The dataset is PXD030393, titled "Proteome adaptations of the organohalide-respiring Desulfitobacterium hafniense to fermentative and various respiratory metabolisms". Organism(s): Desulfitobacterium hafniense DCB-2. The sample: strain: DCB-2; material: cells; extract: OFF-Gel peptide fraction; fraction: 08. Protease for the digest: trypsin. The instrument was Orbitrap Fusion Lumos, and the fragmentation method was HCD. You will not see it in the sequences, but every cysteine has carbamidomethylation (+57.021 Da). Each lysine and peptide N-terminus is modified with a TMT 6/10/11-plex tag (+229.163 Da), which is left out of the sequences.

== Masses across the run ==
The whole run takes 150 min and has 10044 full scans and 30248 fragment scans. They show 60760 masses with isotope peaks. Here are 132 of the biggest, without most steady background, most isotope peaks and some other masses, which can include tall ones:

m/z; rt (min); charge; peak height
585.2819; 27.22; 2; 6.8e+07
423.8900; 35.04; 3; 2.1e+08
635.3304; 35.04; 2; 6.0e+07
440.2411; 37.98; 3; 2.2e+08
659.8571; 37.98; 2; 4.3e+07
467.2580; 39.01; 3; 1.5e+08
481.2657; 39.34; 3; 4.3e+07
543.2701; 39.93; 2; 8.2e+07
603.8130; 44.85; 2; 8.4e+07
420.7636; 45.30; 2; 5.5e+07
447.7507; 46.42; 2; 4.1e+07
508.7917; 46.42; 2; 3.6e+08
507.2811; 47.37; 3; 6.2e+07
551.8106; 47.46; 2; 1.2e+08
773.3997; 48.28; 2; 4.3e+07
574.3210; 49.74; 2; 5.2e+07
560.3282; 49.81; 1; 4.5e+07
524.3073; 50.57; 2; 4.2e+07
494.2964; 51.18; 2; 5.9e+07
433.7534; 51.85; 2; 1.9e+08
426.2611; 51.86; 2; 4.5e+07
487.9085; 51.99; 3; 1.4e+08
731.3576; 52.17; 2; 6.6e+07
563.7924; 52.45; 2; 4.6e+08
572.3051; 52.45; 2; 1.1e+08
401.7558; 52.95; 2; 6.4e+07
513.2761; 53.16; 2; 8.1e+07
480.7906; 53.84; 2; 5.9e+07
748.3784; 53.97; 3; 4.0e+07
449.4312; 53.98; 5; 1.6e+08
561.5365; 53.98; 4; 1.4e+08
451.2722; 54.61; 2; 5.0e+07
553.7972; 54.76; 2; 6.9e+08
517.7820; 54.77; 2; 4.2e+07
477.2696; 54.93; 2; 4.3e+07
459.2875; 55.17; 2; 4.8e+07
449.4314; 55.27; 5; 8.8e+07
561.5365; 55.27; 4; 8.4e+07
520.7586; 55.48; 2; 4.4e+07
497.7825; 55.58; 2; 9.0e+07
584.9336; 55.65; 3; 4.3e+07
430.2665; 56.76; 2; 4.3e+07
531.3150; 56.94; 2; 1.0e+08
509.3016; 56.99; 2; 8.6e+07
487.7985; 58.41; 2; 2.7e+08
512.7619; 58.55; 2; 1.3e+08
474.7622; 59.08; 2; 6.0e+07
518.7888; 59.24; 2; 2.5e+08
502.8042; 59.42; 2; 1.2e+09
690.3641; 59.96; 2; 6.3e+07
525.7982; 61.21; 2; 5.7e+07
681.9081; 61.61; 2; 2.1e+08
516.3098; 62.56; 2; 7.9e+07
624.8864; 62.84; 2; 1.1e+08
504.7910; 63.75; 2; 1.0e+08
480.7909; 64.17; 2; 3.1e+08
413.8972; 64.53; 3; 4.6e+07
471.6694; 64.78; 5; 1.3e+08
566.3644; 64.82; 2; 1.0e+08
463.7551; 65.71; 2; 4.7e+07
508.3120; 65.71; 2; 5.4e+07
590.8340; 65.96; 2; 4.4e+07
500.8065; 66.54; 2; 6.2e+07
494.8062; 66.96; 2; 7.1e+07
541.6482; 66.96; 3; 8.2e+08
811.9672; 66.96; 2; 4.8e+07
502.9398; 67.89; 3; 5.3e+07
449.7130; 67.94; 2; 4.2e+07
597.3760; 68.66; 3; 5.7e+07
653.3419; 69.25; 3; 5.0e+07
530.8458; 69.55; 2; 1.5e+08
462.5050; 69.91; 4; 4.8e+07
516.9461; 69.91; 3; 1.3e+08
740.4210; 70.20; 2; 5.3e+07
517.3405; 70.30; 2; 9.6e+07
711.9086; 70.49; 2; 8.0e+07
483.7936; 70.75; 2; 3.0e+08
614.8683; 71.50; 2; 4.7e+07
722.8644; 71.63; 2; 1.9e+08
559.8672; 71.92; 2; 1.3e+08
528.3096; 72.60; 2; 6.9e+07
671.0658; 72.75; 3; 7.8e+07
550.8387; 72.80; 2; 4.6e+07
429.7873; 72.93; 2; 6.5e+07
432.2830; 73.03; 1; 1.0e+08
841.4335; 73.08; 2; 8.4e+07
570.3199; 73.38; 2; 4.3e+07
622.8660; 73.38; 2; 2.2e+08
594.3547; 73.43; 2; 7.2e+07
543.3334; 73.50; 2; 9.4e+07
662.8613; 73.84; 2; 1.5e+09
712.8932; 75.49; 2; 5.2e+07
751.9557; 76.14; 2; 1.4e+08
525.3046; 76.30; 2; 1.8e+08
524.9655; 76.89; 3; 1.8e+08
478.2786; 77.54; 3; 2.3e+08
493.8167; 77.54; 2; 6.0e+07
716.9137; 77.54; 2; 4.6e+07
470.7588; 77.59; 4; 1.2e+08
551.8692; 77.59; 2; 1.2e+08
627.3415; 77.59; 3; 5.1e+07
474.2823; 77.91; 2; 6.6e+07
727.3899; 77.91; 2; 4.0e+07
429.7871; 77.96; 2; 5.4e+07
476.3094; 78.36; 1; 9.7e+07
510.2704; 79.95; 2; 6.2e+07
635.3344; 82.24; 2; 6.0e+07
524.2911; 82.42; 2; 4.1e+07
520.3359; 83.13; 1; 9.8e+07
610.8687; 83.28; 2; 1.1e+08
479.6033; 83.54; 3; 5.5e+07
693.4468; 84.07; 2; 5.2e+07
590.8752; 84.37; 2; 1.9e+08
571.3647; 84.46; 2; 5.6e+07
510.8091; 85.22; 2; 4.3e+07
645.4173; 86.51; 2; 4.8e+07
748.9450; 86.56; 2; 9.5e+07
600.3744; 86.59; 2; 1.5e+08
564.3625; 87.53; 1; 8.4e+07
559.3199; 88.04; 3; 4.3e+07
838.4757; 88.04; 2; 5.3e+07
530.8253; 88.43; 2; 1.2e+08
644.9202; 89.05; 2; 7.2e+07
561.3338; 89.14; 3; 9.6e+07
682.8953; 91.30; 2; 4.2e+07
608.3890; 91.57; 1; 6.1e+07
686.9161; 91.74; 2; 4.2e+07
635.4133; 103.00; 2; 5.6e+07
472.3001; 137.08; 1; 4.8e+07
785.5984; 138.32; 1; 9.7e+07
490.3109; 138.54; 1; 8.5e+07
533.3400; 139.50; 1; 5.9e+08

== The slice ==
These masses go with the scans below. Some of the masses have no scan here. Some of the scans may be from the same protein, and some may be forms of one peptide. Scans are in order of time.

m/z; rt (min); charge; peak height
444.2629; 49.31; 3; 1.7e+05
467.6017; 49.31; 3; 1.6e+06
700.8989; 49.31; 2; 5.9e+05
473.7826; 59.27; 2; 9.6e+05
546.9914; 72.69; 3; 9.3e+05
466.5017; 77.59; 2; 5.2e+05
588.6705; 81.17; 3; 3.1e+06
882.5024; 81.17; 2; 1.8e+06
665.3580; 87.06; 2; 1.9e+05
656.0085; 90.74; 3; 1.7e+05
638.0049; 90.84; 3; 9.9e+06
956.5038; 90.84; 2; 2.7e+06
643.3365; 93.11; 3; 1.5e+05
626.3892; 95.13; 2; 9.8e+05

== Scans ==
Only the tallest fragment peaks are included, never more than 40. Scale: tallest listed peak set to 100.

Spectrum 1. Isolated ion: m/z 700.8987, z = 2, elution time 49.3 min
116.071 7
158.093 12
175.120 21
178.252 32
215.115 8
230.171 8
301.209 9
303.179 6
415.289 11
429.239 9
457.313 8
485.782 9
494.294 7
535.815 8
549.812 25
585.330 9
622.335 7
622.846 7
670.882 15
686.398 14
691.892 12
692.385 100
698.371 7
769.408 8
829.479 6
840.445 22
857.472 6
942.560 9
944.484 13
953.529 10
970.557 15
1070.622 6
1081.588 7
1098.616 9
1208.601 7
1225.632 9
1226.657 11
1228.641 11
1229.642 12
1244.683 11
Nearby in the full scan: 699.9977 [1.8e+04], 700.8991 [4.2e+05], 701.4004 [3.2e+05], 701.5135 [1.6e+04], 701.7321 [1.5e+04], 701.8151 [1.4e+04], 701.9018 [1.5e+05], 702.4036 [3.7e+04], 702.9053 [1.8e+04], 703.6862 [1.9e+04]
Ranking:
#1 AREEAALQAGR (confidence 99%)
Source protein: Glutamyl-tRNA reductase (hemA, B8G2M3)
Peak assignments:
| m/z | ion |
|---|---|
| 175.120 | y1 |
| 303.179 | y3 |
| 686.398 | y7 |
| 944.484 | y9 |
| 301.209 | b1 |
| 457.313 | b2 |
| 857.472 | b6 |
| 429.239 | b6²⁺ |
| 970.557 | b7 |
| 485.782 | b7²⁺ |
| 1098.616 | b8 |
| 549.812 | b8²⁺ |
| 585.330 | b9²⁺ |
| 158.093 | y1-NH3 |
| 215.115 | y2-NH3 |
| 698.371 | b4-NH3 |
| 769.408 | b5-NH3 |
| 840.445 | b6-NH3 |
| 953.529 | b7-NH3 |
| 1081.588 | b8-NH3 |
| 829.479 | a6 |
| 942.560 | a7 |
| 1070.622 | a8 |
| 691.892 | prec-H2O²⁺ |
| 692.385 | prec-NH3²⁺ |
| 230.171 | cleaved tag |

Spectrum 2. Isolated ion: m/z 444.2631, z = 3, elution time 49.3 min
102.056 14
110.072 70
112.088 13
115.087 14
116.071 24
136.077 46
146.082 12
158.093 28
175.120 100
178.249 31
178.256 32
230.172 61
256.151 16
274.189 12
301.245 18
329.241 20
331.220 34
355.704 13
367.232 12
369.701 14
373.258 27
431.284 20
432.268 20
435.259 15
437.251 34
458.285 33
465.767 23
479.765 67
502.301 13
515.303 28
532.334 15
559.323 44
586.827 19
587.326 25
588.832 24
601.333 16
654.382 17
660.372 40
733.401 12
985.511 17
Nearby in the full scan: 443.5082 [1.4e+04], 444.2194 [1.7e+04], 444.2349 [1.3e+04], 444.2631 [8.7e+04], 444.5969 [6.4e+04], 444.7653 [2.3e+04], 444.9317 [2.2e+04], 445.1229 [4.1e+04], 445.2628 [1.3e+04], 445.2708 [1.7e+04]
Ranking:
#1 VEGRTGEVVR (confidence 99%)
Source protein: Electron transfer flavoprotein alpha/beta-subunit (Dhaf_2775, B8FX80)
Peak assignments:
| m/z | ion |
|---|---|
| 175.120 | y1 |
| 274.189 | y2 |
| 373.258 | y3 |
| 502.301 | y4 |
| 559.323 | y5 |
| 660.372 | y6 |
| 437.251 | y8²⁺ |
| 329.241 | b1 |
| 458.285 | b2 |
| 515.303 | b3 |
| 479.765 | b7²⁺ |
| 158.093 | y1-NH3 |
| 985.511 | y9-NH3 |
| 654.382 | b4-NH3 |
| 301.245 | a1 |
| 102.056 | imm E |
| 112.088 | imm R-NH3 |
| 230.172 | cleaved tag |

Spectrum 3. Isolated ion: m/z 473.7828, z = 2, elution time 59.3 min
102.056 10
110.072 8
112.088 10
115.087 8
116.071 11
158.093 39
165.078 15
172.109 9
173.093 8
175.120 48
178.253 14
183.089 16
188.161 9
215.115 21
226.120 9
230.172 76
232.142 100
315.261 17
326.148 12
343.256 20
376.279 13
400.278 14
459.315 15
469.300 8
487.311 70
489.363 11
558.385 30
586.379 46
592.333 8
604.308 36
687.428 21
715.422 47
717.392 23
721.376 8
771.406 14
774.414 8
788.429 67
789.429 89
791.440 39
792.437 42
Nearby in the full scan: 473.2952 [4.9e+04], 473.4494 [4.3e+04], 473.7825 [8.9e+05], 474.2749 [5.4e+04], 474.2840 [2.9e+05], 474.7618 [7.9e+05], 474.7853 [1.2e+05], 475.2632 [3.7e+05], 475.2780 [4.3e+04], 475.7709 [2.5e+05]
Ranking:
#1 LGSVEGR (confidence 99%)
Source protein: Aspartate carbamoyltransferase catalytic subunit (pyrB, B8FT13)
Peak assignments:
| m/z | ion |
|---|---|
| 175.120 | y1 |
| 232.142 | y2 |
| 604.308 | y6 |
| 343.256 | b1 |
| 400.278 | b2 |
| 487.311 | b3 |
| 586.379 | b4 |
| 715.422 | b5 |
| 158.093 | y1-NH3 |
| 215.115 | y2-NH3 |
| 469.300 | b3-H2O |
| 315.261 | a1 |
| 459.315 | a3 |
| 558.385 | a4 |
| 687.428 | a5 |
| 102.056 | imm E |
| 112.088 | imm R-NH3 |
| 230.172 | cleaved tag |

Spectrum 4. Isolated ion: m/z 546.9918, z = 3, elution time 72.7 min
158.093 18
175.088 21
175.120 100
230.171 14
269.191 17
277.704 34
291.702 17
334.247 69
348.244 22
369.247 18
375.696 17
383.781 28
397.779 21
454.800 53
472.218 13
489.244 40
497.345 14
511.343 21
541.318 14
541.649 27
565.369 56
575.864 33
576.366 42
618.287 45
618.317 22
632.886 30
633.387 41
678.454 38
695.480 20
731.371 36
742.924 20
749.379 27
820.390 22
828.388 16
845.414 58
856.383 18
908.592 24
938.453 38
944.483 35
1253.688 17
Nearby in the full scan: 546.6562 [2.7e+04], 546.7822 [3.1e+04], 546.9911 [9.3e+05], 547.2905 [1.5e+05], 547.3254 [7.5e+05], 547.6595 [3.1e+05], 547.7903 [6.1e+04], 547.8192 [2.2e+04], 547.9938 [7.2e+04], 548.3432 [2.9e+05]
Ranking:
#1 RPVIVNLENAER (confidence 99%)
Source protein: Cell division protein SepF (sepF, Q24TG6)
Peak assignments:
| m/z | ion |
|---|---|
| 175.120 | y1 |
| 489.244 | y4 |
| 618.287 | y5 |
| 731.371 | y6 |
| 845.414 | y7 |
| 944.483 | y8 |
| 1253.688 | y11 |
| 291.702 | b3²⁺ |
| 695.480 | b4 |
| 348.244 | b4²⁺ |
| 397.779 | b5²⁺ |
| 908.592 | b6 |
| 454.800 | b6²⁺ |
| 511.343 | b7²⁺ |
| 575.864 | b8²⁺ |
| 632.886 | b9²⁺ |
| 158.093 | y1-NH3 |
| 472.218 | y4-NH3 |
| 828.388 | y7-NH3 |
| 565.369 | b3-NH3 |
| 678.454 | b4-NH3 |
| 541.318 | prec-NH3³⁺ |
| 230.171 | cleaved tag |
| 541.649 | prec-NH3³⁺ M+1 |
| 576.366 | b8²⁺ M+1 |
| 633.387 | b9²⁺ M+1 |

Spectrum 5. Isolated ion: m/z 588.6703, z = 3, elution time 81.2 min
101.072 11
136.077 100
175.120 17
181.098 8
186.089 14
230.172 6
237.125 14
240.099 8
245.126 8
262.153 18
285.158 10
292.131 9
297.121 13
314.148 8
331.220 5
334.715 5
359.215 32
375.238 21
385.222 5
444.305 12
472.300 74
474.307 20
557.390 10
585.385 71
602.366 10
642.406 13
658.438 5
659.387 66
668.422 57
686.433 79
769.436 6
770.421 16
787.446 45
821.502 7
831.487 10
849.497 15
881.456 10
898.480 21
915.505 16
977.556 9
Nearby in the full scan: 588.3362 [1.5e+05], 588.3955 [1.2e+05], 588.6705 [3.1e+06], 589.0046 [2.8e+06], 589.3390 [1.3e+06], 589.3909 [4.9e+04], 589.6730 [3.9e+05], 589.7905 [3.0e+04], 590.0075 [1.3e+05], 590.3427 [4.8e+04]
Ranking:
#1 ELITYQQGQVISR (confidence 99%)
Source protein: Cupin 2 conserved barrel domain protein (Dhaf_1128, B8FZW4)
Peak assignments:
| m/z | ion |
|---|---|
| 175.120 | y1 |
| 262.153 | y2 |
| 375.238 | y3 |
| 474.307 | y4 |
| 602.366 | y5 |
| 659.387 | y6 |
| 787.446 | y7 |
| 915.505 | y8 |
| 359.215 | b1 |
| 472.300 | b2 |
| 585.385 | b3 |
| 686.433 | b4 |
| 849.497 | b5 |
| 977.556 | b6 |
| 245.126 | y2-NH3 |
| 769.436 | y7-H2O |
| 770.421 | y7-NH3 |
| 385.222 | y7-H2O²⁺ |
| 898.480 | y8-NH3 |
| 668.422 | b4-H2O |
| 831.487 | b5-H2O |
| 331.220 | a1 |
| 444.305 | a2 |
| 557.390 | a3 |
| 658.438 | a4 |
| 821.502 | a5 |
| 186.089 | internal QG |
| 285.158 | internal GQV |
| 292.131 | internal YQ |
| 314.148 | internal QQG |
| 101.072 | imm Q |
| 136.077 | imm Y |
| 230.172 | cleaved tag |

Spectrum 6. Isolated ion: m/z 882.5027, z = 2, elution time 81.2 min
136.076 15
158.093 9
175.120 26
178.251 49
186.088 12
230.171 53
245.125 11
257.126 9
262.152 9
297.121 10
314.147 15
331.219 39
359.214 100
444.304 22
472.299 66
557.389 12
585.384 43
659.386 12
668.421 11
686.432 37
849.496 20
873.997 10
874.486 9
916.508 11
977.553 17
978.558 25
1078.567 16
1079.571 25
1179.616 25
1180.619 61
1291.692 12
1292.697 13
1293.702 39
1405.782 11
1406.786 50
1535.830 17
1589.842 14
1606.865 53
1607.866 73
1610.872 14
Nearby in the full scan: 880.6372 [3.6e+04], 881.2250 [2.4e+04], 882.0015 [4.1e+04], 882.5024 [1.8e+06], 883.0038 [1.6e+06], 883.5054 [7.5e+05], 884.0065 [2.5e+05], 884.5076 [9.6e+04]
Same neutral mass as scan 5, at another charge and at about the same time. The peaks in common include scan 5's b2, b3, b4, b5, b6, y1, y2 and y6.
Ranking:
#1 ELITYQQGQVISR (confidence 99%)
Source protein: Cupin 2 conserved barrel domain protein (Dhaf_1128, B8FZW4)
Peak assignments:
| m/z | ion |
|---|---|
| 175.120 | y1 |
| 262.152 | y2 |
| 659.386 | y6 |
| 1078.567 | y9 |
| 1179.616 | y10 |
| 1292.697 | y11 |
| 1405.782 | y12 |
| 359.214 | b1 |
| 472.299 | b2 |
| 585.384 | b3 |
| 686.432 | b4 |
| 849.496 | b5 |
| 977.553 | b6 |
| 158.093 | y1-NH3 |
| 245.125 | y2-NH3 |
| 668.421 | b4-H2O |
| 331.219 | a1 |
| 444.304 | a2 |
| 557.389 | a3 |
| 186.088 | internal QG |
| 257.126 | internal QQ |
| 314.147 | internal QQG |
| 136.076 | imm Y |
| 230.171 | cleaved tag |

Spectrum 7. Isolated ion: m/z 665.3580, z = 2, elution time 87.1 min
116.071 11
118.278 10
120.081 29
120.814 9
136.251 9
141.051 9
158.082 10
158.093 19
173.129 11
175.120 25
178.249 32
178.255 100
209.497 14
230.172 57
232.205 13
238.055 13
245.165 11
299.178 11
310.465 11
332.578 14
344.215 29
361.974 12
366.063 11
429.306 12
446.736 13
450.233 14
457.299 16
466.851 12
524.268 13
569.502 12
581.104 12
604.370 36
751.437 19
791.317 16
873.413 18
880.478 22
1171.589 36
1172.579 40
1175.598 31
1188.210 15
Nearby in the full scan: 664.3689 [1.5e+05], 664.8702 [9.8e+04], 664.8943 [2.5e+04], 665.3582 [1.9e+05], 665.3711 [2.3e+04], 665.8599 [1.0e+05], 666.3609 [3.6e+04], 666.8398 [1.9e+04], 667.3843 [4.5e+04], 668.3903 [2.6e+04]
Ranking:
#1 NLFFESSTR (confidence 99%)
Source protein: Aspartate carbamoyltransferase catalytic subunit (pyrB, B8FT13)
Peak assignments:
| m/z | ion |
|---|---|
| 175.120 | y1 |
| 450.233 | y4 |
| 873.413 | y7 |
| 344.215 | b1 |
| 457.299 | b2 |
| 604.370 | b3 |
| 751.437 | b4 |
| 880.478 | b5 |
| 158.093 | y1-NH3 |
| 429.306 | a2 |
| 120.081 | imm F |
| 230.172 | cleaved tag |

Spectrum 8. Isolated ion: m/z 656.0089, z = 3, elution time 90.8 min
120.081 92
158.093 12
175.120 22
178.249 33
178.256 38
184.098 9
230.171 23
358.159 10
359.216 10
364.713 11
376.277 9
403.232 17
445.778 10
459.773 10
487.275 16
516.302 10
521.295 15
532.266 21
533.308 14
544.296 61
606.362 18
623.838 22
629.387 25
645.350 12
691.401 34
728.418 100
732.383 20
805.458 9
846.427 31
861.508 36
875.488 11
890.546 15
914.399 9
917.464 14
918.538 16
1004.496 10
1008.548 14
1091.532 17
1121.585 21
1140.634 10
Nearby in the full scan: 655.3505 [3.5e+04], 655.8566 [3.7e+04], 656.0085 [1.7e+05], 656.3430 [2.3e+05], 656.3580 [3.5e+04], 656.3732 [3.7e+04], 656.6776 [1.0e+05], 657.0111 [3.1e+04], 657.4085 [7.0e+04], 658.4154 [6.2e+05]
Ranking:
#1 EQGIAFSSANSINWGR (confidence 99%)
Source protein: Threonine synthase (Dhaf_3053, B8G015)
Peak assignments:
| m/z | ion |
|---|---|
| 175.120 | y1 |
| 532.266 | y4 |
| 645.350 | y5 |
| 732.383 | y6 |
| 846.427 | y7 |
| 917.464 | y8 |
| 1004.496 | y9 |
| 1091.532 | y10 |
| 359.216 | b1 |
| 487.275 | b2 |
| 544.296 | b3 |
| 728.418 | b5 |
| 875.488 | b6 |
| 158.093 | y1-NH3 |
| 516.302 | a3 |
| 120.081 | imm F |
| 230.171 | cleaved tag |

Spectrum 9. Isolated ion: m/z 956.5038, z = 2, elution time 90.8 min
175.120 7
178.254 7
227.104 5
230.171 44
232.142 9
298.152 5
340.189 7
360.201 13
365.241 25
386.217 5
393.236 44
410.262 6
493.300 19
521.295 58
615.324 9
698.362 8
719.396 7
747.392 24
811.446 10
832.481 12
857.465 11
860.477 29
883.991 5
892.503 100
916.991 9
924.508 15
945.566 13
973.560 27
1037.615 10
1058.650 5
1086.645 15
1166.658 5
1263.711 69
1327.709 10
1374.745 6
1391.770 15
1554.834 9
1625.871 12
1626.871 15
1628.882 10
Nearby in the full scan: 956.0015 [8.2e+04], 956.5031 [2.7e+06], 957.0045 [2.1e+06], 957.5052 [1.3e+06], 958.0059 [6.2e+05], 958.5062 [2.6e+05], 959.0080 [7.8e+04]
Ranking:
#1 YQPEIILM[Oxidation]GATAM[Oxidation]GR (confidence 99%)
Source protein: Electron transfer flavoprotein alpha/beta-subunit (Dhaf_2775, B8FX80)
Peak assignments:
| m/z | ion |
|---|---|
| 175.120 | y1 |
| 232.142 | y2 |
| 393.236 | b1 |
| 521.295 | b2 |
| 747.392 | b4 |
| 860.477 | b5 |
| 973.560 | b6 |
| 1086.645 | b7 |
| 386.217 | y4-CH4SO |
| 615.324 | y7-CH4SO |
| 1327.709 | y13-CH4SO |
| 365.241 | a1 |
| 493.300 | a2 |
| 719.396 | a4 |
| 832.481 | a5 |
| 945.566 | a6 |
| 1058.650 | a7 |
| 924.508 | prec-CH4SO²⁺ |
| 340.189 | internal PEI |
| 230.171 | cleaved tag |

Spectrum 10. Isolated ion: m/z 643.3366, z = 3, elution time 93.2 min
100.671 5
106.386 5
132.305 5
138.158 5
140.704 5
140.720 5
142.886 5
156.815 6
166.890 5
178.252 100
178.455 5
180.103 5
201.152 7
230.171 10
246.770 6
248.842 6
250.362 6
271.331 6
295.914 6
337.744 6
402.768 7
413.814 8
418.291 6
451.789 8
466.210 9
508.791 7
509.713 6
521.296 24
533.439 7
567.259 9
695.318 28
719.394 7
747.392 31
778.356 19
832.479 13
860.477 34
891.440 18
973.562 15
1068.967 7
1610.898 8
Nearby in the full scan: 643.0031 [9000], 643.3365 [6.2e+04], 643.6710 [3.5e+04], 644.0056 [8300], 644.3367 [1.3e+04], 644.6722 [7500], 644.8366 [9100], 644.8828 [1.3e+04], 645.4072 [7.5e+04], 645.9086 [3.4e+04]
Compared with scan 9, the neutral mass is about 15.99 Da heavier. Recurring here: that scan's b2, b4, b5 and b6.
Ranking:
#1 YQPEIILM[Oxidation]GATAM[Dioxidation]GR (confidence 85%)
Source protein: Electron transfer flavoprotein alpha/beta-subunit (Dhaf_2775, B8FX80)
Peak assignments:
| m/z | ion |
|---|---|
| 466.210 | y4 |
| 567.259 | y5 |
| 695.318 | y7 |
| 521.296 | b2 |
| 747.392 | b4 |
| 860.477 | b5 |
| 973.562 | b6 |
| 778.356 | y8-CH4SO |
| 891.440 | y9-CH4SO |
| 719.394 | a4 |
| 832.479 | a5 |
| 230.171 | cleaved tag |

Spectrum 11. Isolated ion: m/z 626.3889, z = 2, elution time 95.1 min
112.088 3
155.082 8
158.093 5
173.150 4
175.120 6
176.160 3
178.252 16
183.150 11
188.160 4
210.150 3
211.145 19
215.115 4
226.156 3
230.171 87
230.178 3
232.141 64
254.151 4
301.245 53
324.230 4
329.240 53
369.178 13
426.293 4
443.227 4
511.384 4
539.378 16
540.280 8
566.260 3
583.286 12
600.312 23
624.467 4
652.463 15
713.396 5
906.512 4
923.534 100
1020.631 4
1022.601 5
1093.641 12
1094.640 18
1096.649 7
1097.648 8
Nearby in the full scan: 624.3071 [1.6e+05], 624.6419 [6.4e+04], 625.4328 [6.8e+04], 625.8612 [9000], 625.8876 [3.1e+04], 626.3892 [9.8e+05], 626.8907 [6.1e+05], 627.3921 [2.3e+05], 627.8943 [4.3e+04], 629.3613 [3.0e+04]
Ranking:
#1 VPLLPGVDGR (confidence 99%)
Source protein: Tryptophan--tRNA ligase (Dhaf_3426, B8FPL2)
Peak assignments:
| m/z | ion |
|---|---|
| 175.120 | y1 |
| 232.141 | y2 |
| 600.312 | y6 |
| 713.396 | y7 |
| 923.534 | y9 |
| 329.240 | b1 |
| 426.293 | b2 |
| 539.378 | b3 |
| 652.463 | b4 |
| 1020.631 | b8 |
| 158.093 | y1-NH3 |
| 215.115 | y2-NH3 |
| 583.286 | y6-NH3 |
| 906.512 | y9-NH3 |
| 301.245 | a1 |
| 511.384 | a3 |
| 624.467 | a4 |
| 155.082 | internal PG |
| 183.150 | internal PL-CO |
| 211.145 | internal PL |
| 254.151 | internal PGV |
| 324.230 | internal PLL |
| 369.178 | internal PGVD |
| 112.088 | imm R-NH3 |
| 230.171 | cleaved tag |

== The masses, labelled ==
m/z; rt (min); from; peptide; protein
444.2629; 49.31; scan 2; VEGRTGEVVR; Electron transfer flavoprotein alpha/beta-subunit (B8FX80)
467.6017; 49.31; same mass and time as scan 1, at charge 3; AREEAALQAGR; hemA
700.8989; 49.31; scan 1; AREEAALQAGR; hemA
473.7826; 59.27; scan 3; LGSVEGR; pyrB
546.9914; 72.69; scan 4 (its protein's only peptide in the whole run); RPVIVNLENAER; sepF (rests on one peptide)
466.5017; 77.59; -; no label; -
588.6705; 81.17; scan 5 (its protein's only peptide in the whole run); ELITYQQGQVISR; Cupin 2 conserved barrel domain protein (B8FZW4) (rests on one peptide)
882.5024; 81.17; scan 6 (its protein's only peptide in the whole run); ELITYQQGQVISR; Cupin 2 conserved barrel domain protein (B8FZW4) (rests on one peptide)
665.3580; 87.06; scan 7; NLFFESSTR; pyrB
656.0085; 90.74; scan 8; EQGIAFSSANSINWGR; Threonine synthase (B8G015)
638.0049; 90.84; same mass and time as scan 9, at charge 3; YQPEIILM[Oxidation]GATAM[Oxidation]GR; Electron transfer flavoprotein alpha/beta-subunit (B8FX80)
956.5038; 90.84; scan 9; YQPEIILM[Oxidation]GATAM[Oxidation]GR; Electron transfer flavoprotein alpha/beta-subunit (B8FX80)
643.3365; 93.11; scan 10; YQPEIILM[Oxidation]GATAM[Dioxidation]GR; Electron transfer flavoprotein alpha/beta-subunit (B8FX80)
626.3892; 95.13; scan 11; VPLLPGVDGR; Tryptophan--tRNA ligase (B8FPL2)

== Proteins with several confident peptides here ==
- Scans 2, 9 and 10: 2 peptides of Electron transfer flavoprotein alpha/beta-subunit (Dhaf_2775, B8FX80). These scans cover residues 182-196 and 264-273 of its 428 residues.
- Scans 3 and 7: 2 peptides of Aspartate carbamoyltransferase catalytic subunit (pyrB, B8FT13). These scans cover residues 50-58 and 151-157 of its 312 residues.